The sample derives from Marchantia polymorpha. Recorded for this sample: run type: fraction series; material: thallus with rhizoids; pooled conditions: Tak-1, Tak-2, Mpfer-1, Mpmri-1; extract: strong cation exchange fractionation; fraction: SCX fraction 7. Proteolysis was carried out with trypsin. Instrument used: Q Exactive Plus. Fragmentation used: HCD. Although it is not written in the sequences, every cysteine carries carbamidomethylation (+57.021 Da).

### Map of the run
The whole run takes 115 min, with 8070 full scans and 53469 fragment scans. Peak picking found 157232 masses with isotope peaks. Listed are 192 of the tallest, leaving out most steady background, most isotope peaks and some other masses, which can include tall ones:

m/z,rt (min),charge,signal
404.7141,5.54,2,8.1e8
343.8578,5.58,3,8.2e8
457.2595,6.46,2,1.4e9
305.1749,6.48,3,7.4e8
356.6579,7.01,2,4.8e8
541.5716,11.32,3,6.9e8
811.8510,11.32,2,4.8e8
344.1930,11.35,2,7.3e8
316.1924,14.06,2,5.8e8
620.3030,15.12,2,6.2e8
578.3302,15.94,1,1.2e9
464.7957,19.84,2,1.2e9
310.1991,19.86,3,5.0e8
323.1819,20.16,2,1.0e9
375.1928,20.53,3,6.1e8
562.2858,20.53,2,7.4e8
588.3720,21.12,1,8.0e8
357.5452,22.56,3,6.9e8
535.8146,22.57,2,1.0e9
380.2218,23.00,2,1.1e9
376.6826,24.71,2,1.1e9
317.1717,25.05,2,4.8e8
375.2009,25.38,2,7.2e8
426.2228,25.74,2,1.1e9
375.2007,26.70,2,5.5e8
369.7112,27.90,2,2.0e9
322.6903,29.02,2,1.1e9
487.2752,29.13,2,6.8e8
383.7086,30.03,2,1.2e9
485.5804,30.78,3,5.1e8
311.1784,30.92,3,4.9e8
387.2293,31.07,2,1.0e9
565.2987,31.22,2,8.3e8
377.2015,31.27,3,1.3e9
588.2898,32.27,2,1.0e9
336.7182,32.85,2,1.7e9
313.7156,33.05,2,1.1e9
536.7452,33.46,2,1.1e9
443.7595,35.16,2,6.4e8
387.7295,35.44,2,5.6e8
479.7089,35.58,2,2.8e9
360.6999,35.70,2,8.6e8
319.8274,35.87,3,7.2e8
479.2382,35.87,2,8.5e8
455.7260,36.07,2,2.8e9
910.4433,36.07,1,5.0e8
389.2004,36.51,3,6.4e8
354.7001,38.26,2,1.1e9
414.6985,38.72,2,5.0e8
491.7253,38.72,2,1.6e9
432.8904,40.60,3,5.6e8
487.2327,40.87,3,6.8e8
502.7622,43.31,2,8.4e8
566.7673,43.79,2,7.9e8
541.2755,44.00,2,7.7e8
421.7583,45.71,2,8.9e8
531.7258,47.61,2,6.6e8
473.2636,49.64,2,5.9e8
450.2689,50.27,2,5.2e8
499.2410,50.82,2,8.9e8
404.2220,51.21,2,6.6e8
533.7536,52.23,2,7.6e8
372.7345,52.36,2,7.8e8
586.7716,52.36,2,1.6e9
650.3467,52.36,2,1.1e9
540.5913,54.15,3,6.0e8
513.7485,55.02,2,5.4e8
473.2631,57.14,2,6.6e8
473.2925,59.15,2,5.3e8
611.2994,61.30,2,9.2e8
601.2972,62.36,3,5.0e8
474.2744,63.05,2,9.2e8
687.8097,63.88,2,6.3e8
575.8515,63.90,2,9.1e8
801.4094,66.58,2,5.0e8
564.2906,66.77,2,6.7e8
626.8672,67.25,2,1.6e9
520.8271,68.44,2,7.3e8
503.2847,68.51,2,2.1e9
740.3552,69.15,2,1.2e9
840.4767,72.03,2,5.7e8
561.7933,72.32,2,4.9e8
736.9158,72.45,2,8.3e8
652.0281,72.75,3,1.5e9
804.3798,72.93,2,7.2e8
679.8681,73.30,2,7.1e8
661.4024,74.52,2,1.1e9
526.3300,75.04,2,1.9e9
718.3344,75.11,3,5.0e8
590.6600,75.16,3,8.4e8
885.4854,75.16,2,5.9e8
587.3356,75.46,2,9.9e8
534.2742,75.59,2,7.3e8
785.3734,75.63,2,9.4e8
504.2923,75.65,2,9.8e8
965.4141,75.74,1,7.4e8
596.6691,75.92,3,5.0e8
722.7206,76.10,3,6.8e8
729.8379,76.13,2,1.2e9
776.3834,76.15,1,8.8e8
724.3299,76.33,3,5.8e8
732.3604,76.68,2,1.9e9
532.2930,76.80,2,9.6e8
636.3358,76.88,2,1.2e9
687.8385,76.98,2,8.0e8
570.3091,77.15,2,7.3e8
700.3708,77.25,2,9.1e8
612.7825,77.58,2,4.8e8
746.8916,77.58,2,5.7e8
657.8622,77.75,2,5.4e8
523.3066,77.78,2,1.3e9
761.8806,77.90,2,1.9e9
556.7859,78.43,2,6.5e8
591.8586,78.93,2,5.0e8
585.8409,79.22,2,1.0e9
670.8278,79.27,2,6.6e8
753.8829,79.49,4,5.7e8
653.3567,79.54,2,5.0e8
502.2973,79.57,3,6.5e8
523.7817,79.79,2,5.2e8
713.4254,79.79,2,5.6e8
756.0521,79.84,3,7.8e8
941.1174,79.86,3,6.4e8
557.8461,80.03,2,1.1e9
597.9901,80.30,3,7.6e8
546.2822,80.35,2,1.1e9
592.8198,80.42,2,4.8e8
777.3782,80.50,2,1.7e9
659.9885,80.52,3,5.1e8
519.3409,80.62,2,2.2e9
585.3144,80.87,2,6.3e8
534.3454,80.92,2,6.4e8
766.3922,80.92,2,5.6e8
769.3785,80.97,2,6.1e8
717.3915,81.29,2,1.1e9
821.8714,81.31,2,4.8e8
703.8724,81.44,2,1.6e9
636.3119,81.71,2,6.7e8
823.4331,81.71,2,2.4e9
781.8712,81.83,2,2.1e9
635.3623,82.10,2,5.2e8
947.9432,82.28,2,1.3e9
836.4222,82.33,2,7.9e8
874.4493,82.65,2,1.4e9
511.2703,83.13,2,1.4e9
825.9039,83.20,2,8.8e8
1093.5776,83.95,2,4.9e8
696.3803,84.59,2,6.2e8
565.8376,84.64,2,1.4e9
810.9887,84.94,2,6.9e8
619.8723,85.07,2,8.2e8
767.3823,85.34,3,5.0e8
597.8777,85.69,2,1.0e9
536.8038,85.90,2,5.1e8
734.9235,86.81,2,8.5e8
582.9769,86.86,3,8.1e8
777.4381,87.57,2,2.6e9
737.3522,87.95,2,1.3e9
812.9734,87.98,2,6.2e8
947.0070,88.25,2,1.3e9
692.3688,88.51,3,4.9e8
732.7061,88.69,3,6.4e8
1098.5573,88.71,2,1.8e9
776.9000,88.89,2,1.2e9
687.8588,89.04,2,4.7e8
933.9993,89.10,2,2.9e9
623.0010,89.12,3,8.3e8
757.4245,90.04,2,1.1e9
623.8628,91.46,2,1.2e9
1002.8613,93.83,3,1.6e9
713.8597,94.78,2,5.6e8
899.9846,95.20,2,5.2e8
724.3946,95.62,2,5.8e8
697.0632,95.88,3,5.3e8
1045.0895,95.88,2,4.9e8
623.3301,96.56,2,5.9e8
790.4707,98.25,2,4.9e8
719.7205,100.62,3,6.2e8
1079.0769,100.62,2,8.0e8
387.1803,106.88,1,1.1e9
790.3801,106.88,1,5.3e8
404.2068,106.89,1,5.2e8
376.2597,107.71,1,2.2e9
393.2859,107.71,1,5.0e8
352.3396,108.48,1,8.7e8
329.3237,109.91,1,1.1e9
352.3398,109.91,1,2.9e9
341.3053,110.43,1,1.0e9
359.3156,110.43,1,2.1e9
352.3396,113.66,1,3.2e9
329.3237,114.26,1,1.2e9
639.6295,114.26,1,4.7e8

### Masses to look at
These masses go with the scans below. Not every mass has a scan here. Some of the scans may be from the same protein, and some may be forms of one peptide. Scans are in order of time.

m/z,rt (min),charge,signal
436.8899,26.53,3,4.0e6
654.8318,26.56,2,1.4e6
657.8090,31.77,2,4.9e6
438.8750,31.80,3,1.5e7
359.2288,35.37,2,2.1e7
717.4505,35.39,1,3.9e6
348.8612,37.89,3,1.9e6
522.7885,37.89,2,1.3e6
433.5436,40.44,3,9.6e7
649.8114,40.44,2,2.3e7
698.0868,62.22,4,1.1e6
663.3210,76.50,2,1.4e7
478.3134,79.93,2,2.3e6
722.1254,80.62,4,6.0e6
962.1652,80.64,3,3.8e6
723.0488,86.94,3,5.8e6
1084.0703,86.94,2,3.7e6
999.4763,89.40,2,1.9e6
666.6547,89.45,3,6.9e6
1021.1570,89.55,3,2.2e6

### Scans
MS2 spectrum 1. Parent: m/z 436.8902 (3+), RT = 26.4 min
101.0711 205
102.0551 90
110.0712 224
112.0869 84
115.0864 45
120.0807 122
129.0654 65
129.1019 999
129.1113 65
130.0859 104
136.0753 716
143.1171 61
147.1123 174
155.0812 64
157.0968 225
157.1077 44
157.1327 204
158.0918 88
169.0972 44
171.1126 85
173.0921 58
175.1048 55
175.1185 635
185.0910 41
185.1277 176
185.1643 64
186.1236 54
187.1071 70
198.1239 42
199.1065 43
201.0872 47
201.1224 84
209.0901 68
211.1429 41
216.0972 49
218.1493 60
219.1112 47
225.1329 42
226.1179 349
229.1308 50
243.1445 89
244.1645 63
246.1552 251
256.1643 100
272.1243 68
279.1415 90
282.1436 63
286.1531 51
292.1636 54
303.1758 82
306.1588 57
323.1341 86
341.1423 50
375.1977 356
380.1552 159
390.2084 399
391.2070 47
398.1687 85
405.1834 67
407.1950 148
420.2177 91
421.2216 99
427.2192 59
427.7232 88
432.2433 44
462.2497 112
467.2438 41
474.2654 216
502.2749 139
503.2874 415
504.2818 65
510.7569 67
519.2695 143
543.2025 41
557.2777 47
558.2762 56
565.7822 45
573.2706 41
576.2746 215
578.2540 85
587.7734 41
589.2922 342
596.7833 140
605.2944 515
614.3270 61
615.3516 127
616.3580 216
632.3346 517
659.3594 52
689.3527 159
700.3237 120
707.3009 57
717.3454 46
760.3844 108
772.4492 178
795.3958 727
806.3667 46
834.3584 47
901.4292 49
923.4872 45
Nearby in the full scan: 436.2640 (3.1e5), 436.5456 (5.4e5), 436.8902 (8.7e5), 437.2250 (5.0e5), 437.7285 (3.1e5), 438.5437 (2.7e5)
What each peak is:
- y1 +R, 175.12
- y2 +Q, 303.18
- y3 +S, 390.21
- y4 +I, 503.29
- y5 +E, 632.33
- y6 +Y, 795.40
- y7 +K, 923.49
- y7^2+, 462.25
- y8^2+ +N, 519.27
- y10^2+ +GD, 605.29
- b2 +VG, 157.10
- b3 +D, 272.12
- b7, 806.37
- y1-H2O, 157.11
- y1-NH3, 158.09
- y2-NH3, 286.15
- y4-H2O^2+, 243.14
- y5-H2O, 614.33
- y8-NH3^2+, 510.76
- y10-NH3^2+, 596.78
- a2, 129.10
- int. IS, 201.12
- int. SQ, 216.10
- int. KY, 292.16
- imm(Q), 101.07
- imm(E), 102.06
- imm(R-NH3), 112.09
- imm(Y), 136.08
Sequence: VGDNKYEISQR (99%)
Protein: MPN domain-containing protein (Mp_1g22620, A0AAF6AT66)

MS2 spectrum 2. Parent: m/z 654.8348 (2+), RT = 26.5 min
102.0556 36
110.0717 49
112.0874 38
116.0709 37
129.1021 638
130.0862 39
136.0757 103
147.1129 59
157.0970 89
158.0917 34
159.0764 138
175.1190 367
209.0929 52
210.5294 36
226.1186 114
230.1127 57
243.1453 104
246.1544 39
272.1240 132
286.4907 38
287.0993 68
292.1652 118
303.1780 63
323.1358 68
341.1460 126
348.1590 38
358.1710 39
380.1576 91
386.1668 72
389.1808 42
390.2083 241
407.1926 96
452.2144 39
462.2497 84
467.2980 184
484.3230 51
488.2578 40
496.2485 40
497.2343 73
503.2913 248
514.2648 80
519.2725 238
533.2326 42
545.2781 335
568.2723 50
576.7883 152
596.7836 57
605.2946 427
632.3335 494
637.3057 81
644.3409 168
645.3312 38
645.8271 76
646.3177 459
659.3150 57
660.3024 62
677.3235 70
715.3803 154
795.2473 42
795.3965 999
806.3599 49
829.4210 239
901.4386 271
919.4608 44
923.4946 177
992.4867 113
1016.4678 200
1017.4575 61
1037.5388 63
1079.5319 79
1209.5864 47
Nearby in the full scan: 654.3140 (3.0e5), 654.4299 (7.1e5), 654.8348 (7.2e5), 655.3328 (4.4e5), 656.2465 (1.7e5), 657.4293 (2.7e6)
Same neutral mass as scan 1, at another charge and at about the same time. Recurring here: scan 1's y3, y4, y5, y6, y7, y7^2+, y8^2+ and y10^2+.
What each peak is:
- y1 +R, 175.12
- y2 +Q, 303.18
- y3 +S, 390.21
- y4 +I, 503.29
- y5 +E, 632.33
- y6 +Y, 795.40
- y7 +K, 923.49
- y7^2+, 462.25
- y8 +N, 1037.54
- y8^2+, 519.27
- y9^2+ +D, 576.79
- y10 +G, 1209.59
- y10^2+, 605.29
- b2 +VG, 157.10
- b3 +D, 272.12
- b4 +N, 386.17
- b5 +K, 514.26
- b6 +Y, 677.32
- b7 +E, 806.36
- b8 +I, 919.46
- y1-NH3, 158.09
- y9-NH3^2+, 568.27
- y10-NH3^2+, 596.78
- b5-H2O, 496.25
- b5-NH3, 497.23
- b6-H2O, 659.32
- b6-NH3, 660.30
- b8-H2O, 901.44
- a2, 129.10
- a4, 358.17
- parent-H2O^2+, 645.83
- parent-NH3^2+, 646.32
- int. NK, 243.15
- int. GDN, 287.10
- int. KY, 292.17
- imm(E), 102.06
- imm(R-NH3), 112.09
- imm(Y), 136.08
Sequence: VGDNKYEISQR (90%)
Protein: MPN domain-containing protein (Mp_1g22620, A0AAF6AT66)

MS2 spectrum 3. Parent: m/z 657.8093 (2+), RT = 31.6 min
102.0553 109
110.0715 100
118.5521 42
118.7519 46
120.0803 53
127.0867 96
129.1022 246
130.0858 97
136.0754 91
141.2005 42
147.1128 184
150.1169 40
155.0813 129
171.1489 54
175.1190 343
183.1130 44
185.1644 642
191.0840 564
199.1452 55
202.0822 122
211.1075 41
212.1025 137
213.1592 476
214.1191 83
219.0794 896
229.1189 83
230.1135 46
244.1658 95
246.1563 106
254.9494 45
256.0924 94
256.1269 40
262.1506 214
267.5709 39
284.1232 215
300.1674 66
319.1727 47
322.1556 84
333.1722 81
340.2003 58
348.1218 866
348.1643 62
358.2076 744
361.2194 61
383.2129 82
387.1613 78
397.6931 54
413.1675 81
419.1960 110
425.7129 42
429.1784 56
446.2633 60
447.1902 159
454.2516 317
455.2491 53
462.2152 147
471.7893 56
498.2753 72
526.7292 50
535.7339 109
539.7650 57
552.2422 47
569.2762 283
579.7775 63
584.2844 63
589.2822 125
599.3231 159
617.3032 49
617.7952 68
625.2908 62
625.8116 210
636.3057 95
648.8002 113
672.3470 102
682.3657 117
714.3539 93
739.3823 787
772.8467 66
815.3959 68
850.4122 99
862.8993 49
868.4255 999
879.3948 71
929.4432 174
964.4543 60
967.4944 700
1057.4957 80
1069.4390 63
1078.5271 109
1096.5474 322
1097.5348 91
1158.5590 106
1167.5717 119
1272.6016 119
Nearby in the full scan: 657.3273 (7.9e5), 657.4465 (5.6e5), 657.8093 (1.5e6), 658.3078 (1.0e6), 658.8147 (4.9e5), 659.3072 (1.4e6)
What each peak is:
- y1 +R, 175.12
- y2 +A, 246.16
- y3 +H, 383.21
- y4 +A, 454.25
- y5 +D, 569.28
- y6 +L, 682.37
- y7 +G, 739.38
- y8 +E, 868.43
- y9 +V, 967.49
- y10 +E, 1096.55
- y11 +A, 1167.57
- y11^2+, 584.28
- b2 +M[Oxidation]A, 219.08
- b3 +E, 348.12
- b4 +V, 447.19
- y6-NH3^2+, 333.17
- y8-H2O, 850.41
- y8-H2O^2+, 425.71
- y10-H2O, 1078.53
- y10-H2O^2+, 539.77
- b2-CH4SO, 155.08
- b3-CH4SO, 284.12
- b4-H2O, 429.18
- a2, 191.08
- a4, 419.20
- parent-CH4SO^2+, 625.81
- parent-H2O^2+, 648.80
- int. EV-H2O, 211.11
- int. EV, 229.12
- imm(E), 102.06
- imm(H), 110.07
Sequence: M[Oxidation]AEVEGLDAHAR (99%)
Protein: histidinol dehydrogenase (Mp_6g08280, A0AAF6BPU0)
Another precursor seems to contribute: IVVNSNANTQNTDTHVSR [z=3] - b2 213.16, y2 262.15, y3 361.22, y4 498.28, y5 599.32, y6 714.35, y7 815.40, y8 929.44, y9 1057.50

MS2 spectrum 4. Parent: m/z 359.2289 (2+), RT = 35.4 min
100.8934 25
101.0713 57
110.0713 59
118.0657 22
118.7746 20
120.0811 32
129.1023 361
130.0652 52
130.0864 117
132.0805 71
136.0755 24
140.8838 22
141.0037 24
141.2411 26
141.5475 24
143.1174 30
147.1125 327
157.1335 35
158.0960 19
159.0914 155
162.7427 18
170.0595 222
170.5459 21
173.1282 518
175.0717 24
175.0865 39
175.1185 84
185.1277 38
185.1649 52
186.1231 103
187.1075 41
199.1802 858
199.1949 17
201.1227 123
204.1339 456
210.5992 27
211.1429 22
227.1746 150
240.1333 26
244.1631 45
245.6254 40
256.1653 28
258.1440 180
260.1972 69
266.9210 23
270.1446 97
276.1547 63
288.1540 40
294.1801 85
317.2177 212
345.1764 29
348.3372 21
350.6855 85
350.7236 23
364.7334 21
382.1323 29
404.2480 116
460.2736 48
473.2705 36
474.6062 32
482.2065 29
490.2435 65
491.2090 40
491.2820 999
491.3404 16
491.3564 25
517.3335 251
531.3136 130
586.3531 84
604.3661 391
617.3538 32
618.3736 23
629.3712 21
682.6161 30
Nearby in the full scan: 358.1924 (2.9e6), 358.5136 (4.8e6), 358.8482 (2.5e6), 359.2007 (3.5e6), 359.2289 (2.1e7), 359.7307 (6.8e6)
What each peak is:
- y1 +K, 147.11
- y2 +G, 204.13
- y3 +L, 317.22
- y4 +S, 404.25
- y5 +S, 491.28
- y6 +L, 604.37
- b2 +LL, 227.17
- y1-H2O, 129.10
- y1-NH3, 130.09
- y2-H2O, 186.12
- y2-NH3, 187.11
- y5-H2O, 473.27
- y6-H2O, 586.35
- a2, 199.18
- int. LS-CO, 173.13
- int. SS, 175.07
- int. LS, 201.12
- int. SLG-H2O, 240.13
- int. SLG, 258.14
- int. LSS-H2O, 270.14
- int. LSS, 288.15
- int. SSLG, 345.18
Sequence: LLSSLGK (85%); else IISSLGK (5%); else LISSLGK (5%)
Protein: MPN domain-containing protein (Mp_1g22620, A0AAF6AT66)

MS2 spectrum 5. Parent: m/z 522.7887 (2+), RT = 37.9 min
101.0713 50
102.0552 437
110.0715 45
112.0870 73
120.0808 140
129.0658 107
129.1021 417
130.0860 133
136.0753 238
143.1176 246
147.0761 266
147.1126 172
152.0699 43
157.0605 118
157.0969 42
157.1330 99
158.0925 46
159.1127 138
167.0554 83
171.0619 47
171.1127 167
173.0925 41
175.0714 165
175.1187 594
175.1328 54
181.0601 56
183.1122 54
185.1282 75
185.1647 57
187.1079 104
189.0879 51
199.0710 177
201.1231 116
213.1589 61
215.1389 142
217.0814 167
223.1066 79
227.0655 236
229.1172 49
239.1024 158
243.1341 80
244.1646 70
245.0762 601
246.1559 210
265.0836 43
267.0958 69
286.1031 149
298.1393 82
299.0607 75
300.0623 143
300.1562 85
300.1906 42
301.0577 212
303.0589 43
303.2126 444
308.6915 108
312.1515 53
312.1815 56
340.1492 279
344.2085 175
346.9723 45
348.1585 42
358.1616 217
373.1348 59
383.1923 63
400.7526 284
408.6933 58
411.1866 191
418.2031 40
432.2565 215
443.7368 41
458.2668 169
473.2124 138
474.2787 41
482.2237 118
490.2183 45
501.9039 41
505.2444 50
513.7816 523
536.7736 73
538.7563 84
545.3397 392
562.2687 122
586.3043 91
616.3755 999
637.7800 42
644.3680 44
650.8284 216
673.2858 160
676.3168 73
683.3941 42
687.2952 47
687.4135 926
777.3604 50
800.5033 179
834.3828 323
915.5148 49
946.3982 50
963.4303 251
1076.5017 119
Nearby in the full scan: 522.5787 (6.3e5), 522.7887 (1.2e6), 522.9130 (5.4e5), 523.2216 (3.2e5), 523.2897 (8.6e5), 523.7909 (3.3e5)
What each peak is:
- y1 +R, 175.12
- y2 +K, 303.21
- y5 +ELA, 616.38
- y5^2+, 308.69
- y6 +A, 687.41
- y6^2+, 344.21
- y7 +L, 800.50
- y7^2+, 400.75
- y8 +D, 915.51
- y8^2+, 458.27
- b2 +ED, 245.08
- b3 +L, 358.16
- y1-NH3, 158.09
- b2-H2O, 227.07
- b3-H2O, 340.15
- b4-H2O, 411.19
- a1, 102.06
- a2, 217.08
- parent-H2O^2+, 513.78
- int. LA-CO, 157.13
- int. LA, 185.13
- int. DL-CO, 201.12
- int. EL-CO, 215.14
- int. DL, 229.12
- int. EL, 243.13
- int. DLA, 300.16
- imm(R-NH3), 112.09
Sequence: EDLAELAKR (99%)
Protein: Uncharacterized protein (AXG93_4343s1210, A0A176VU70)
Another precursor seems to contribute: SSESVLEGTNSYHR [z=3] - b2 175.07, y4 562.27, y5 676.32, y6 777.36, y7 834.38, y8 963.43

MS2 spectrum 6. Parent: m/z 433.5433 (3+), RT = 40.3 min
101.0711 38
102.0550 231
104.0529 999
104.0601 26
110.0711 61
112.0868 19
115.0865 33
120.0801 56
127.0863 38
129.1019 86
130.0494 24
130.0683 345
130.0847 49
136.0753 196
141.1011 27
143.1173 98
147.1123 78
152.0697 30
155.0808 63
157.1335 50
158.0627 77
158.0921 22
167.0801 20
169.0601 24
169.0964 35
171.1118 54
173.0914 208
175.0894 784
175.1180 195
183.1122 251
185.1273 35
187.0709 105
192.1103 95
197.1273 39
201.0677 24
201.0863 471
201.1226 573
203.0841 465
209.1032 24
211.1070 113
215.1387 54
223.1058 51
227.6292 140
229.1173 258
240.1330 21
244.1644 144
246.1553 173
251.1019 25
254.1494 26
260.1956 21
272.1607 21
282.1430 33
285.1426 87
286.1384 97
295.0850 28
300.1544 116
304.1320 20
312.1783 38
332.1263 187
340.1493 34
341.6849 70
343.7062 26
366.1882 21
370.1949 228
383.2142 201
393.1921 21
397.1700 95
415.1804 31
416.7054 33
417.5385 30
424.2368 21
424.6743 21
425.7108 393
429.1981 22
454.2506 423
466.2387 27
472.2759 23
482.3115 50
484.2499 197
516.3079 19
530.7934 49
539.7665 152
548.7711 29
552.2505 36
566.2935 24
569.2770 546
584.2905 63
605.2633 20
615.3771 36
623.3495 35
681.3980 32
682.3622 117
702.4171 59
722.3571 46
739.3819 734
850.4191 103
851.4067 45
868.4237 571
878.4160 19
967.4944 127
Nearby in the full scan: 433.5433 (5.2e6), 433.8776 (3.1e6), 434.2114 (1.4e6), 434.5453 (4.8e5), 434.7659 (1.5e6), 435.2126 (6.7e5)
Compared with scan 3, this peptide measures about 16.00 Da lighter. Shared peaks include scan 3's y3, y4, y5, y6, y7, y8, y9 and y11^2+. Shifted by that mass: that scan's b2 to 203.08, b3 to 332.13.
What each peak is:
- y1 +R, 175.12
- y2 +A, 246.16
- y3 +H, 383.21
- y3^2+, 192.11
- y4 +A, 454.25
- y4^2+, 227.63
- y5 +D, 569.28
- y5^2+, 285.14
- y6 +L, 682.36
- y6^2+, 341.68
- y7 +G, 739.38
- y7^2+, 370.19
- y8 +E, 868.42
- y9 +V, 967.49
- y9^2+, 484.25
- y10^2+ +E, 548.77
- y11^2+ +A, 584.29
- b2 +MA, 203.08
- b3 +E, 332.13
- y1-NH3, 158.09
- y3-NH3, 366.19
- y5-NH3, 552.25
- y7-NH3, 722.36
- y8-H2O, 850.42
- y8-H2O^2+, 425.71
- y10-H2O^2+, 539.77
- a2, 175.09
- a3, 304.13
- int. GL-CO, 143.12
- int. EG-H2O, 169.06
- int. GL, 171.11
- int. AE-CO, 173.09
- int. EG, 187.07
- int. AE, 201.09
- int. EV-CO, 201.12
- int. AH, 209.10
- int. EV-H2O, 211.11
- int. EV, 229.12
- int. AEV-H2O, 282.14
- int. VEG, 286.14
- int. AEV, 300.15
- int. EVEG, 415.18
- int. AEVE, 429.20
- imm(E), 102.06
- imm(M), 104.05
- imm(H), 110.07
- imm(R-NH3), 112.09
Sequence: MAEVEGLDAHAR (99%)
Protein: histidinol dehydrogenase (Mp_6g08280, A0AAF6BPU0)

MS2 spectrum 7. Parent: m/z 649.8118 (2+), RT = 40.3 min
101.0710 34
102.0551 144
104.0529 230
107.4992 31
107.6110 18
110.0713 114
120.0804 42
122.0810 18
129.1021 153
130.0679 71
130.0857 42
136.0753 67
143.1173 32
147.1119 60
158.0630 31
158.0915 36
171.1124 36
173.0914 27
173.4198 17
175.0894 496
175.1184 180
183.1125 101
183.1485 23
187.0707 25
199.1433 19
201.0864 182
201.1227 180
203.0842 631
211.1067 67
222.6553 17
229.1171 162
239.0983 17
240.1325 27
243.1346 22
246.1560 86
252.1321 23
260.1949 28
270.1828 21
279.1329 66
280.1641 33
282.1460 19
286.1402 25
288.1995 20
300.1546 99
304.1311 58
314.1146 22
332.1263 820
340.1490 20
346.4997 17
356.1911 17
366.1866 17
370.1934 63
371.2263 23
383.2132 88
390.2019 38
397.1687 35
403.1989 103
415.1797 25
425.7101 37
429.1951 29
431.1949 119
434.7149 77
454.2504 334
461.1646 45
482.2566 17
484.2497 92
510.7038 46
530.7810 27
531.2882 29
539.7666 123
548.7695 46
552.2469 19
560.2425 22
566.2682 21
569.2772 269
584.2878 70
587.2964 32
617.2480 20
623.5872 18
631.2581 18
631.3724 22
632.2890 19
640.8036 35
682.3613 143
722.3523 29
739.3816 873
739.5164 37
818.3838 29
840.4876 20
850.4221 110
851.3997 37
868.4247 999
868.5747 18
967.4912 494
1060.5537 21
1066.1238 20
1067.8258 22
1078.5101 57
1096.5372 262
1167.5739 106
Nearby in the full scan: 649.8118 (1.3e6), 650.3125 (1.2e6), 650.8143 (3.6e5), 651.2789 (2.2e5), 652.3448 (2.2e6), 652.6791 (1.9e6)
Same neutral mass as scan 6, in a different charge state and at about the same time. The peaks in common include that scan's y6, y7, y7^2+, y8, y9, y9^2+, y10^2+ and y11^2+.
What each peak is:
- y1 +R, 175.12
- y2 +A, 246.16
- y3 +H, 383.21
- y4 +A, 454.25
- y5 +D, 569.28
- y6 +L, 682.36
- y7 +G, 739.38
- y7^2+, 370.19
- y8 +E, 868.42
- y8^2+, 434.71
- y9 +V, 967.49
- y9^2+, 484.25
- y10 +E, 1096.54
- y10^2+, 548.77
- y11 +A, 1167.57
- y11^2+, 584.29
- b2 +MA, 203.08
- b3 +E, 332.13
- b4 +V, 431.19
- y1-NH3, 158.09
- y3-NH3, 366.19
- y5-NH3, 552.25
- y7-NH3, 722.35
- y8-NH3, 851.40
- y8-H2O^2+, 425.71
- y10-H2O^2+, 539.77
- b3-H2O, 314.11
- a2, 175.09
- a3, 304.13
- a4, 403.20
- parent-H2O^2+, 640.80
- int. GL-CO, 143.12
- int. GL, 171.11
- int. AE-CO, 173.09
- int. EG, 187.07
- int. AE, 201.09
- int. EV-CO, 201.12
- int. EV-H2O, 211.11
- int. EV, 229.12
- int. AEV-H2O, 282.15
- int. VEG, 286.14
- int. AEV, 300.15
- int. EVEG, 415.18
- int. AEVE, 429.20
- imm(E), 102.06
- imm(M), 104.05
- imm(H), 110.07
Sequence: MAEVEGLDAHAR (99%)
Protein: histidinol dehydrogenase (Mp_6g08280, A0AAF6BPU0)

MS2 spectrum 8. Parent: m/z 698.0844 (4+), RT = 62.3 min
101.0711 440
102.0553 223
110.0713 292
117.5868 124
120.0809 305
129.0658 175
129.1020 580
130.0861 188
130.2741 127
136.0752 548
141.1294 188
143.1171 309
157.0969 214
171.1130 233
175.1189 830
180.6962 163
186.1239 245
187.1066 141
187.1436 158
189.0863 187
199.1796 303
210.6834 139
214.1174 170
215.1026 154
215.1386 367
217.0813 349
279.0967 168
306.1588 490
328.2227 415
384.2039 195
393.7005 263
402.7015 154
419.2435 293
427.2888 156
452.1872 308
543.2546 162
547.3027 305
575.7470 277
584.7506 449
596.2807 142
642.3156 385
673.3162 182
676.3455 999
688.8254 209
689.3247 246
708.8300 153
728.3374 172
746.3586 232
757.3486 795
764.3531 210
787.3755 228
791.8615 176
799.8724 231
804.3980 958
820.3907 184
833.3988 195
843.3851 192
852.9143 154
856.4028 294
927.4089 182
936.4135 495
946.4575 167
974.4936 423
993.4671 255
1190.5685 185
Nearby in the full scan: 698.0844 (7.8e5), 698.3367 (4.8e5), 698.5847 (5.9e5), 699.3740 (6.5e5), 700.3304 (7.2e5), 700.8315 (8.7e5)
What each peak is:
- y1 +R, 175.12
- y2 +M, 306.16
- y3 +L, 419.24
- y4 +Q, 547.30
- y5 +E, 676.35
- y6 +Q, 804.40
- y6^2+, 402.70
- y8 +GL, 974.49
- y10 +SE, 1190.57
- y22^3+, 787.38
- b2 +KG, 186.12
- b7, 543.25
- b8 +V, 642.32
- b9 +D, 757.35
- b10 +V, 856.40
- b16^2+, 764.35
- b17^2+ +A, 799.87
- b18^2+ +S, 843.39
- b20^2+ +EG, 936.41
- y6-H2O^2+, 393.70
- b20-H2O^2+, 927.41
- int. GV-CO, 129.10
- int. GL-CO, 143.12
- int. GV, 157.10
- int. GL, 171.11
- int. VD-CO, 187.11
- int. SE-CO, 189.09
- int. GGV, 214.12
- int. VD, 215.10
- int. SE, 217.08
- imm(Q), 101.07
- imm(E), 102.06
Sequence: KGGGEGGVDVDDGKQQASEGLQEQLMR picked at isotope +1 (99%)
Protein: Uncharacterized protein (AXG93_829s1120, A0A176W3D4)

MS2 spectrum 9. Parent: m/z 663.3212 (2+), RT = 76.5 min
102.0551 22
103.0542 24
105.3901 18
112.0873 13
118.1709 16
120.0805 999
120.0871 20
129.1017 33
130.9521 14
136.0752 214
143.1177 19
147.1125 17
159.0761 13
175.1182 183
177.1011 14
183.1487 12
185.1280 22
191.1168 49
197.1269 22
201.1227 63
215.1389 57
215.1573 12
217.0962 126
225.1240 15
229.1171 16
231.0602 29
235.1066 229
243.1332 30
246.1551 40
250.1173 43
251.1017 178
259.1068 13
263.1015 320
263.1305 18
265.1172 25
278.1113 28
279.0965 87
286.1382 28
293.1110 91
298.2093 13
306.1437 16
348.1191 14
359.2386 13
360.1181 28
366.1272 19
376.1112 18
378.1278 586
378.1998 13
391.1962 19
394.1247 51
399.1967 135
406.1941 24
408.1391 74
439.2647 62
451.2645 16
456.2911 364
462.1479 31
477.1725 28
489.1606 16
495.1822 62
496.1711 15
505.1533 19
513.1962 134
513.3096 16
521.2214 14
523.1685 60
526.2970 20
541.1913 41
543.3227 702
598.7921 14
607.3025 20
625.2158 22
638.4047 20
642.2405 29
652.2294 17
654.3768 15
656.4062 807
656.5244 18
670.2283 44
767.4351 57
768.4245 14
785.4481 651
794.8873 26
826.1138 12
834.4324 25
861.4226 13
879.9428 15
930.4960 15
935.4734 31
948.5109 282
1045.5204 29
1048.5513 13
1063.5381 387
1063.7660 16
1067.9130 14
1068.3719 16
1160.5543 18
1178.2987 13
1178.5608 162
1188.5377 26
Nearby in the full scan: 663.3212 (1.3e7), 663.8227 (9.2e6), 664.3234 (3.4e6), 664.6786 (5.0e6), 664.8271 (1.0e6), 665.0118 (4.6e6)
What each peak is:
- y1 +R, 175.12
- y2 +A, 246.16
- y3 +L, 359.24
- y4 +P, 456.29
- y5 +S, 543.32
- y6 +L, 656.41
- y7 +E, 785.45
- y8 +Y, 948.51
- y9 +D, 1063.54
- y10 +D, 1178.56
- b2 +FD, 263.10
- b3 +D, 378.13
- b4 +Y, 541.19
- b5 +E, 670.23
- y4-NH3, 439.26
- y5-NH3, 526.30
- y7-H2O, 767.44
- y7-NH3, 768.42
- y8-H2O, 930.50
- y9-H2O, 1045.52
- y10-H2O, 1160.55
- b3-H2O, 360.12
- a2, 235.11
- a4, 513.20
- a5, 642.24
- int. LA, 185.13
- int. LS, 201.12
- int. EL-CO, 215.14
- int. EL-H2O, 225.12
- int. DD, 231.06
- int. EL, 243.13
- int. DY-CO, 251.10
- int. YE-CO, 265.12
- int. DY, 279.10
- int. YE, 293.11
- int. DDY, 394.12
- int. YEL, 406.19
- int. DYE, 408.14
- int. DYEL, 521.22
- int. DDYE, 523.17
- imm(E), 102.06
- imm(R-NH3), 112.09
- imm(F), 120.08
- imm(Y), 136.08
Sequence: FDDYELSPLAR (99%)
Protein: MPN domain-containing protein (Mp_1g22620, A0AAF6AT66)

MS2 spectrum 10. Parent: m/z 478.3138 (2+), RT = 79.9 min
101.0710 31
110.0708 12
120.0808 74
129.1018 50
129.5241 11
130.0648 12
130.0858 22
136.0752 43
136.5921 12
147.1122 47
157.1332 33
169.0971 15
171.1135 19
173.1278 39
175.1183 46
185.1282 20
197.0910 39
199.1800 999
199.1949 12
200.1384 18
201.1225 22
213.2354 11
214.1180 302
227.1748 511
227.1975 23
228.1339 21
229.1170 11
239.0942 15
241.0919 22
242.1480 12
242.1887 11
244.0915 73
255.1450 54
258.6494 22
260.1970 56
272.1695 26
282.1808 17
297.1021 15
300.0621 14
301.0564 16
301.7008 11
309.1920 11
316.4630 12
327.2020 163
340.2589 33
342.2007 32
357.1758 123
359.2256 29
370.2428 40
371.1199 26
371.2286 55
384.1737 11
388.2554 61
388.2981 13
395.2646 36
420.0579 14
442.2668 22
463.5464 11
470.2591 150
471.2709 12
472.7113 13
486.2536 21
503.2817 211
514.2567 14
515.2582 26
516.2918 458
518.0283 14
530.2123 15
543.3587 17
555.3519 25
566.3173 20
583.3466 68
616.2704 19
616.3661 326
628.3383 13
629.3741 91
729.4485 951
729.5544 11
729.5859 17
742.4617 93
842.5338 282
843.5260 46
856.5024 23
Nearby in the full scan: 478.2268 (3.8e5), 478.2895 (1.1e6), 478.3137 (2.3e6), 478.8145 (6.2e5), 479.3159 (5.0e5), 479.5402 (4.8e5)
What each peak is:
- y1 +K, 147.11
- y2 +L, 260.20
- y3 +Q, 388.26
- y4 +D, 503.28
- y5 +I, 616.37
- y6 +L, 729.45
- y7 +L, 842.53
- b2 +IL, 227.17
- b3 +L, 340.26
- y1-H2O, 129.10
- y1-NH3, 130.09
- y3-H2O, 370.24
- y3-NH3, 371.23
- y4-NH3, 486.25
- a2, 199.18
- int. ID-CO, 201.12
- int. ID, 229.12
- int. QL, 242.15
- int. DQ, 244.09
- int. LID, 342.20
- int. IDQ, 357.18
- int. LIDQ, 470.26
- imm(Q), 101.07
Sequence: ILLIDQLK (99%)
Protein: Uncharacterized protein (AXG93_829s1120, A0A176W3D4)

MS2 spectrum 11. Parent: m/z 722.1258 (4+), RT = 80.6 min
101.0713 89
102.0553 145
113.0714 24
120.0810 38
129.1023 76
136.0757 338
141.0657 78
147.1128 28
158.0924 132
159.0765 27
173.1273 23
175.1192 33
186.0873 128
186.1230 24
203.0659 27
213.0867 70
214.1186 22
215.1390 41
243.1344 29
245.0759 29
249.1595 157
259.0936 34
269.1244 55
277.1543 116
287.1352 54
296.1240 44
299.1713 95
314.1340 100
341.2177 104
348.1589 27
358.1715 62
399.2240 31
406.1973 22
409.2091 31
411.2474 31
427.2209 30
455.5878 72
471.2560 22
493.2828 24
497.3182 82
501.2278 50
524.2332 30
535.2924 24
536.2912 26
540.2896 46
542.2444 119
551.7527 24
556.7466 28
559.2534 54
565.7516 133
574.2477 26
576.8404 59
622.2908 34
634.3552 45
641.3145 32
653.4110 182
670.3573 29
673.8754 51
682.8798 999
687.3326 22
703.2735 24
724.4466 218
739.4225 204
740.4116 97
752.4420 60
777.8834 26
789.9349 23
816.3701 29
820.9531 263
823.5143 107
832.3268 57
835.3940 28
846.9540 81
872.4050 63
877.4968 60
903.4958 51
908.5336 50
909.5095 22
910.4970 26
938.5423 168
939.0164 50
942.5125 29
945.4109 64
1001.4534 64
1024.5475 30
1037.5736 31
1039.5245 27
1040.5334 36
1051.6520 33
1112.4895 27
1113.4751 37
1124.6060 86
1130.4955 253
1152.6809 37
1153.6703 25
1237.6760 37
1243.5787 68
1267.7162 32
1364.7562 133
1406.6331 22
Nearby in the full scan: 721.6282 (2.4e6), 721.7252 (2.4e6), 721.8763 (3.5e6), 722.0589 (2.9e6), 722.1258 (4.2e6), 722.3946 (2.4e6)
What each peak is:
- y1 +K, 147.11
- y3 +PP, 341.22
- y4 +R, 497.32
- y6 +GV, 653.41
- y7 +A, 724.45
- y8 +V, 823.51
- y9 +D, 938.54
- y11 +TI, 1152.68
- y11^2+, 576.84
- y12^2+ +D, 634.36
- y13 +P, 1364.76
- y13^2+, 682.88
- y13^3+, 455.59
- y14^2+ +L, 739.42
- y14^3+, 493.28
- y15^2+ +Y, 820.95
- y16^2+ +I, 877.50
- b2 +NA, 186.09
- b3 +L, 299.17
- b6 +KNE, 670.36
- b8 +SD, 872.41
- b9 +E, 1001.45
- b9^2+, 501.23
- b10 +E, 1130.50
- b10^2+, 565.75
- b11 +I, 1243.58
- b11^2+, 622.29
- b12 +Y, 1406.63
- y1-H2O, 129.10
- y13-H2O^2+, 673.88
- b10-H2O, 1112.49
- b10-NH3, 1113.48
- b10-H2O^2+, 556.75
- a2, 158.09
- int. SD, 203.07
- int. PD, 213.09
- int. TI, 215.14
- int. EI, 243.13
- int. DE, 245.08
- int. IY-CO, 249.16
- int. EE, 259.09
- int. IY, 277.15
- int. PDT-H2O, 296.12
- int. PDT, 314.13
- int. IDVA, 399.22
- int. EIY, 406.20
- int. LPDT, 427.22
- int. PDTID, 542.24
- int. PDTIDV, 641.31
- imm(E), 102.06
- imm(Y), 136.08
Sequence: NALKNESDEEIYLPDTIDVAGVRPPK picked at isotope +2 (99%)
Protein: Uncharacterized protein (MARPO_0946s0001, A0A2R6VYA7)

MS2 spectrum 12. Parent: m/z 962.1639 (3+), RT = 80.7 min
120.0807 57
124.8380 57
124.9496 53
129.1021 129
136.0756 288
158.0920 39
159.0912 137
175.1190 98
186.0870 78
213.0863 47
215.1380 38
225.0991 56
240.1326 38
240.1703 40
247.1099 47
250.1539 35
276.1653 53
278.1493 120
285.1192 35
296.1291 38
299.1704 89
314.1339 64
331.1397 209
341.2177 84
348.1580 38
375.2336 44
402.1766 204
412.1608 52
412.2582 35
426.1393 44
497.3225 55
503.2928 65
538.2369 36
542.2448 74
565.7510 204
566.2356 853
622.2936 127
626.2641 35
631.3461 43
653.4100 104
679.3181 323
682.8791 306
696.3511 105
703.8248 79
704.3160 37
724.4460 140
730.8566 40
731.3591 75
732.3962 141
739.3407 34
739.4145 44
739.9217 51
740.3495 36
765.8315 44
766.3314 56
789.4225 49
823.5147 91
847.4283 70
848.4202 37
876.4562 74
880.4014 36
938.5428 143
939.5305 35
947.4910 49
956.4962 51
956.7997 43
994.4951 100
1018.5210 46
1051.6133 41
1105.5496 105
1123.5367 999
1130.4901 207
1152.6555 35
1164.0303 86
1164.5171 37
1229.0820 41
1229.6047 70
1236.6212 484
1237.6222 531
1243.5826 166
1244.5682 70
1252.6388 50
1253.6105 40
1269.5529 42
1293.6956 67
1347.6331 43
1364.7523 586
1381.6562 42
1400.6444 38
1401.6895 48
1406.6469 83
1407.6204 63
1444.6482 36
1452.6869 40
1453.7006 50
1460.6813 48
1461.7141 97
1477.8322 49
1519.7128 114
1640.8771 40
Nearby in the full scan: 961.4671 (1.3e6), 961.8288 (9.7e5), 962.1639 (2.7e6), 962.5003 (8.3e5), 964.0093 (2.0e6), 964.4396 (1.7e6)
What each peak is:
- y3 +PPK, 341.22
- y4 +R, 497.32
- y6 +GV, 653.41
- y7 +A, 724.45
- y8 +V, 823.51
- y8^2+, 412.26
- y9 +D, 938.54
- y10 +I, 1051.61
- y11 +T, 1152.66
- y13 +PD, 1364.75
- y13^2+, 682.88
- y14 +L, 1477.83
- y14^2+, 739.41
- y15 +Y, 1640.88
- b2 +NA, 186.09
- b3 +L, 299.17
- b10, 1130.49
- b10^2+, 565.75
- b11 +I, 1243.58
- b11^2+, 622.29
- b12 +Y, 1406.65
- b12^2+, 703.82
- b13 +L, 1519.71
- y1-H2O, 129.10
- b7-NH3, 740.35
- a2, 158.09
- int. PDT, 314.13
- int. PDTID, 542.24
- imm(Y), 136.08
- y14^2+ isotope, 739.92
Sequence: NALKNESDEEIYLPDTIDVAGVRPPK picked at isotope +1 (99%)
Protein: Uncharacterized protein (MARPO_0946s0001, A0A2R6VYA7)

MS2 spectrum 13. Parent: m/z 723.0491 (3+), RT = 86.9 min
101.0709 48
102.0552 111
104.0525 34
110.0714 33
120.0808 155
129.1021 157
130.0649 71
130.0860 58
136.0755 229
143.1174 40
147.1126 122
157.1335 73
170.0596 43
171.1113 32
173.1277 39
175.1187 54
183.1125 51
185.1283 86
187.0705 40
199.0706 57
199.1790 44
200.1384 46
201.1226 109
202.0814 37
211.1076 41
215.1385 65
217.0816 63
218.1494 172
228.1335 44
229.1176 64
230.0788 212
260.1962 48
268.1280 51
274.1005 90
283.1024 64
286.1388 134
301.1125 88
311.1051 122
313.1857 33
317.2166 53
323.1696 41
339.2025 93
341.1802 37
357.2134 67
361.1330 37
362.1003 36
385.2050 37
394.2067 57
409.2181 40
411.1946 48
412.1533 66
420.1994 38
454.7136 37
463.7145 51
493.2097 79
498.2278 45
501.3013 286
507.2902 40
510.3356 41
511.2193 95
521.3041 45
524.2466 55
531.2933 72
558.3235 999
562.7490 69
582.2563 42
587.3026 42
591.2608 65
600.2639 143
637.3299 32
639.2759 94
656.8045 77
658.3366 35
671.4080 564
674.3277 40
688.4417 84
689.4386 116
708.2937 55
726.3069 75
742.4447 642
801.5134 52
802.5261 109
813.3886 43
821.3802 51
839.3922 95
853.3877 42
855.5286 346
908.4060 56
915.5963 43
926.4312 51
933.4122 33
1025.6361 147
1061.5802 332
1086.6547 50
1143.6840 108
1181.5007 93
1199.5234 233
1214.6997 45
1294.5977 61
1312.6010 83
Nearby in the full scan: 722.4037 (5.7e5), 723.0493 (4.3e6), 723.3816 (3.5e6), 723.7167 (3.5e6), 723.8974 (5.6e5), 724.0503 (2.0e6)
What each peak is:
- y1 +K, 147.11
- y2 +A, 218.15
- y3 +V, 317.22
- y5 +PS, 501.30
- y6 +G, 558.32
- y7 +L, 671.41
- y8 +A, 742.44
- y9 +L, 855.53
- y11 +GL, 1025.64
- b2 +YM[Oxidation], 311.11
- b3 +T, 412.15
- b4 +V, 511.22
- b5 +Q, 639.28
- b6 +S, 726.31
- b7 +L, 839.39
- b8 +S, 926.43
- b11 +SEG, 1199.52
- b12 +L, 1312.60
- y1-H2O, 129.10
- y1-NH3, 130.09
- y2-H2O, 200.14
- y2-NH3, 201.12
- b4-H2O, 493.21
- b6-H2O, 708.29
- b7-H2O, 821.38
- b12-H2O, 1294.60
- int. GL-CO, 143.12
- int. LA-CO, 157.13
- int. GL, 171.11
- int. LA, 185.13
- int. EG, 187.07
- int. SE-H2O, 199.07
- int. SE, 217.08
- int. VQ, 228.13
- int. SEG, 274.10
- int. ALGP, 339.20
- int. GPSV, 341.18
- int. SSEG, 361.13
- imm(Q), 101.07
- imm(E), 102.06
- imm(M), 104.05
- imm(Y), 136.08
Sequence: YM[Oxidation]TVQSLSSEGLLALGPSVAK (99%)
Protein: histidinol dehydrogenase (Mp_6g08280, A0AAF6BPU0)

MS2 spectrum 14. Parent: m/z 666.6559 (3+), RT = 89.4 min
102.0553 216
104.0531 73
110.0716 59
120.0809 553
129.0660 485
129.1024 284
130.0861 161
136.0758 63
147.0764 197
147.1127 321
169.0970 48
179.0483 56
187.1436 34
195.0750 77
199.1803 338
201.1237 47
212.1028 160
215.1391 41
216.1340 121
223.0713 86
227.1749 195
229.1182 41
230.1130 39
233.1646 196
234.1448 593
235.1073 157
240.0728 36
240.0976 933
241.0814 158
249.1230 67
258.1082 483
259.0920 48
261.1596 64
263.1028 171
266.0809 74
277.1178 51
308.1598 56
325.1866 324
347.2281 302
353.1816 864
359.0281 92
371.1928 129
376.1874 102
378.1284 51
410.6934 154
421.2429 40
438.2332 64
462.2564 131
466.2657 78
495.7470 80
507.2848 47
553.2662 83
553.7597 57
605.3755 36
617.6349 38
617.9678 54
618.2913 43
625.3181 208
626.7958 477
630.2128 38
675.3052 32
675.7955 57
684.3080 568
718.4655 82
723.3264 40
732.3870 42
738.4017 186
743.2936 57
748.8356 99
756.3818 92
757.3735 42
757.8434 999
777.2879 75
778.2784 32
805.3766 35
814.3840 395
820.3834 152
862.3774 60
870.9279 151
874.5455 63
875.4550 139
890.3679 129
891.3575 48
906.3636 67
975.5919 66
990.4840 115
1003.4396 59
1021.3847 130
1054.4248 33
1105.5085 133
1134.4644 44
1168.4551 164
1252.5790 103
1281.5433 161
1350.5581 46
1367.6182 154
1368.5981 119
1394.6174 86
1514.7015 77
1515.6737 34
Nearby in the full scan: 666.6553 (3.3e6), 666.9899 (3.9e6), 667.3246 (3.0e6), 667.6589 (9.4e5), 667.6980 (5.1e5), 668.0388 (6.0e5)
What each peak is:
- y1 +K, 147.11
- y2 +S, 234.14
- y3 +I, 347.23
- y4 +D, 462.26
- y5 +Y, 625.32
- y6 +L, 738.40
- y7 +H, 875.46
- y7^2+, 438.23
- y8 +D, 990.48
- y8^2+, 495.75
- y9 +D, 1105.51
- y9^2+, 553.27
- y10 +F, 1252.58
- y10^2+, 626.80
- y11 +D, 1367.62
- y11^2+, 684.31
- y12^2+ +F, 757.84
- y13^2+ +L, 814.38
- y14^2+ +L, 870.93
- b2 +EQ, 258.11
- b3 +L, 371.19
- y1-H2O, 129.10
- y1-NH3, 130.09
- y2-H2O, 216.13
- y11-H2O^2+, 675.31
- y11-NH3^2+, 675.80
- y12-H2O^2+, 748.84
- y13-H2O^2+, 805.38
- b2-H2O, 240.10
- b2-NH3, 241.08
- b3-H2O, 353.18
- b4-H2O, 466.27
- a1, 102.06
- a2, 230.11
- int. LL-CO, 199.18
- int. IS, 201.12
- int. LL, 227.17
- int. DI, 229.12
- int. LF-CO, 233.16
- int. FD-CO, 235.11
- int. LF, 261.16
- int. FD, 263.10
- int. LFD, 376.19
- int. DFD, 378.13
- imm(H), 110.07
- imm(F), 120.08
- imm(Y), 136.08
Sequence: EQLLFDFDDHLYDISK (99%)
Protein: MPN domain-containing protein (Mp_1g22620, A0AAF6AT66)

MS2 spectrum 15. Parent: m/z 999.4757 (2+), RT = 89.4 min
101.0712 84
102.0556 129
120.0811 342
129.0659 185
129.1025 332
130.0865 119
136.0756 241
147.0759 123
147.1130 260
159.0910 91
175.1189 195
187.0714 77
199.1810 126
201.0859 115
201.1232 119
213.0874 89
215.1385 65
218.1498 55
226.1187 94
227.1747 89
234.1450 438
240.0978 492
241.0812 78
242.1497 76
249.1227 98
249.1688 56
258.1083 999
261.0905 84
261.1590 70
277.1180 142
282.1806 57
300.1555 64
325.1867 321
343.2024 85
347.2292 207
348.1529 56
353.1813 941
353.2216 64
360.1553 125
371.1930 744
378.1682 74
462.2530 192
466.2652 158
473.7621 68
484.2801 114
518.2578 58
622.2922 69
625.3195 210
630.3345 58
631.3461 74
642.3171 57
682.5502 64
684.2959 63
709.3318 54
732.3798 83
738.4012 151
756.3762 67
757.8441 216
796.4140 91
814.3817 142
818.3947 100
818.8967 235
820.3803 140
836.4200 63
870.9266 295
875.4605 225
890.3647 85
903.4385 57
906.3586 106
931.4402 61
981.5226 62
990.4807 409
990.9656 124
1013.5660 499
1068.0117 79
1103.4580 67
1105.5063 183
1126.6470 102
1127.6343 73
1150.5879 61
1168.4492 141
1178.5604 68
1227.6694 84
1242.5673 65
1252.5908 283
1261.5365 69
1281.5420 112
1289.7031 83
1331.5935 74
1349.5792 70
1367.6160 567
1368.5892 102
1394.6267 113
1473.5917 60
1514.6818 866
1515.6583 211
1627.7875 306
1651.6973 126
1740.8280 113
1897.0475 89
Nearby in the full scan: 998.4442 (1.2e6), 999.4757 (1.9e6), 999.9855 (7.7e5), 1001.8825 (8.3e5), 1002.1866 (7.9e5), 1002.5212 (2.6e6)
The same neutral mass as scan 14, in a different charge state and at about the same time. The peaks in common include scan 14's y7, y8, y9, y10, y11, y12^2+, y13^2+ and y14^2+.
What each peak is:
- y1 +K, 147.11
- y2 +S, 234.15
- y3 +I, 347.23
- y4 +D, 462.25
- y5 +Y, 625.32
- y6 +L, 738.40
- y7 +H, 875.46
- y8 +D, 990.48
- y9 +D, 1105.51
- y10 +F, 1252.59
- y11 +D, 1367.62
- y12 +F, 1514.68
- y12^2+, 757.84
- y13 +L, 1627.79
- y13^2+, 814.38
- y14 +L, 1740.83
- y14^2+, 870.93
- b2 +EQ, 258.11
- b3 +L, 371.19
- b4 +L, 484.28
- b5 +F, 631.35
- y1-H2O, 129.10
- y1-NH3, 130.09
- y11-H2O, 1349.58
- b2-H2O, 240.10
- b2-NH3, 241.08
- b3-H2O, 353.18
- b4-H2O, 466.27
- a1, 102.06
- a3, 343.20
- parent-NH3^2+, 990.97
- int. LL-CO, 199.18
- int. IS, 201.12
- int. LL, 227.17
- int. QL, 242.15
- int. LF, 261.16
- imm(Q), 101.07
- imm(F), 120.08
- imm(Y), 136.08
Sequence: EQLLFDFDDHLYDISK (99%)
Protein: MPN domain-containing protein (Mp_1g22620, A0AAF6AT66)

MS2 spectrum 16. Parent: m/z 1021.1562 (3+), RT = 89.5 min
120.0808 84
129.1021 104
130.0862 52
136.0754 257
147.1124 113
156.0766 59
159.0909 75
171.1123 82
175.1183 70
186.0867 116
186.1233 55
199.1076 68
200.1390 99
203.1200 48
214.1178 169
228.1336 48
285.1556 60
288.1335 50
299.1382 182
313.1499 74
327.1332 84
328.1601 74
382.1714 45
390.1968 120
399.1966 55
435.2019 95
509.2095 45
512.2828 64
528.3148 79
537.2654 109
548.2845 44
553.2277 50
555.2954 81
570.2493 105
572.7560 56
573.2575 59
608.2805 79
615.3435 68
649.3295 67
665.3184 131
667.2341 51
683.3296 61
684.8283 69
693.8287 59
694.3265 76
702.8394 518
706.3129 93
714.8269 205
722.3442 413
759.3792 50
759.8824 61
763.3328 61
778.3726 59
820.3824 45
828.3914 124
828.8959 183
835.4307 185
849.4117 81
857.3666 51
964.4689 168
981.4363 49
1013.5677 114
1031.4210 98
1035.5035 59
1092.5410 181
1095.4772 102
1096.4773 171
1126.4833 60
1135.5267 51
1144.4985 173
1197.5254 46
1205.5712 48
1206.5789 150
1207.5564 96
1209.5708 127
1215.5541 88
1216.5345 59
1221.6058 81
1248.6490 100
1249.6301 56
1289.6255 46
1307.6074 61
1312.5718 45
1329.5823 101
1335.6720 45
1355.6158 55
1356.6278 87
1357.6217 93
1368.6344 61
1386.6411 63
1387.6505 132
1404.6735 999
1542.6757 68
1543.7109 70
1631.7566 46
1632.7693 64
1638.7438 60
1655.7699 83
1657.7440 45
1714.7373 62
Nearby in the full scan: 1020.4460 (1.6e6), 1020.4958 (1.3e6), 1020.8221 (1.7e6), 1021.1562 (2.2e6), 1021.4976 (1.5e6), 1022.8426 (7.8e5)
What each peak is: nothing assigned
Sequence: unknown
Several fragments fit a peptide of similar m/z: YYGGNEFIDMAETLCQK [z=2] - y1 147.11, b2 327.13, y3 435.20, y4 548.28, y5 649.33, y6 778.37, y7 849.41, y9 1095.48

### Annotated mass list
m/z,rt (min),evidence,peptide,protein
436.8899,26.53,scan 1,VGDNKYEISQR,MPN domain-containing protein (A0AAF6AT66)
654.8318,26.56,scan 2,VGDNKYEISQR,MPN domain-containing protein (A0AAF6AT66)
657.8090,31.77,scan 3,M[Oxidation]AEVEGLDAHAR,histidinol dehydrogenase (A0AAF6BPU0)
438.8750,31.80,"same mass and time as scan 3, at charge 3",M[Oxidation]AEVEGLDAHAR,histidinol dehydrogenase (A0AAF6BPU0)
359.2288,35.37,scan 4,LLSSLGK,MPN domain-containing protein (A0AAF6AT66)
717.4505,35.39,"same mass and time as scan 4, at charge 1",LLSSLGK,MPN domain-containing protein (A0AAF6AT66)
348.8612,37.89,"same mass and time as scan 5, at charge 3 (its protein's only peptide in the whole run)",EDLAELAKR,Uncharacterized protein (A0A176VU70) (rests on one peptide)
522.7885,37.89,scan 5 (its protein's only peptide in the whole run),EDLAELAKR,Uncharacterized protein (A0A176VU70) (rests on one peptide)
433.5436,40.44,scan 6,MAEVEGLDAHAR,histidinol dehydrogenase (A0AAF6BPU0)
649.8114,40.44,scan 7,MAEVEGLDAHAR,histidinol dehydrogenase (A0AAF6BPU0)
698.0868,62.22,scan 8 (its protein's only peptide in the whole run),KGGGEGGVDVDDGKQQASEGLQEQLMR picked at isotope +1,Uncharacterized protein (A0A176W3D4) (rests on one peptide)
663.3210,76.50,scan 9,FDDYELSPLAR,MPN domain-containing protein (A0AAF6AT66)
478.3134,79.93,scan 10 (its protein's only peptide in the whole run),ILLIDQLK,Uncharacterized protein (A0A176W3D4) (rests on one peptide)
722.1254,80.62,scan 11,NALKNESDEEIYLPDTIDVAGVRPPK picked at isotope +2,Uncharacterized protein (A0A2R6VYA7)
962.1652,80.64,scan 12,NALKNESDEEIYLPDTIDVAGVRPPK picked at isotope +1,Uncharacterized protein (A0A2R6VYA7)
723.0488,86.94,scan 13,YM[Oxidation]TVQSLSSEGLLALGPSVAK,histidinol dehydrogenase (A0AAF6BPU0)
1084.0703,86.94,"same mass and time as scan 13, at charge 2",YM[Oxidation]TVQSLSSEGLLALGPSVAK,histidinol dehydrogenase (A0AAF6BPU0)
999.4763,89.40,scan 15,EQLLFDFDDHLYDISK,MPN domain-containing protein (A0AAF6AT66)
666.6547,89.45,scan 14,EQLLFDFDDHLYDISK,MPN domain-containing protein (A0AAF6AT66)
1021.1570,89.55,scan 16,unassigned,-

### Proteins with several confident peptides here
- Scans 1, 2, 4, 9, 14 and 15: 4 peptides of MPN domain-containing protein (Mp_1g22620, A0AAF6AT66). These scans cover residues 2-12, 101-111, 133-139 and 184-199 of its 208 residues.
- Scans 3, 6, 7 and 13: 2 peptides of histidinol dehydrogenase (Mp_6g08280, A0AAF6BPU0). These scans cover residues 491-523 of its 536 residues.
- Scans 8 and 10: 2 peptides of Uncharacterized protein (AXG93_829s1120, A0A176W3D4). These scans cover residues 132-158 and 869-876 of its 955 residues.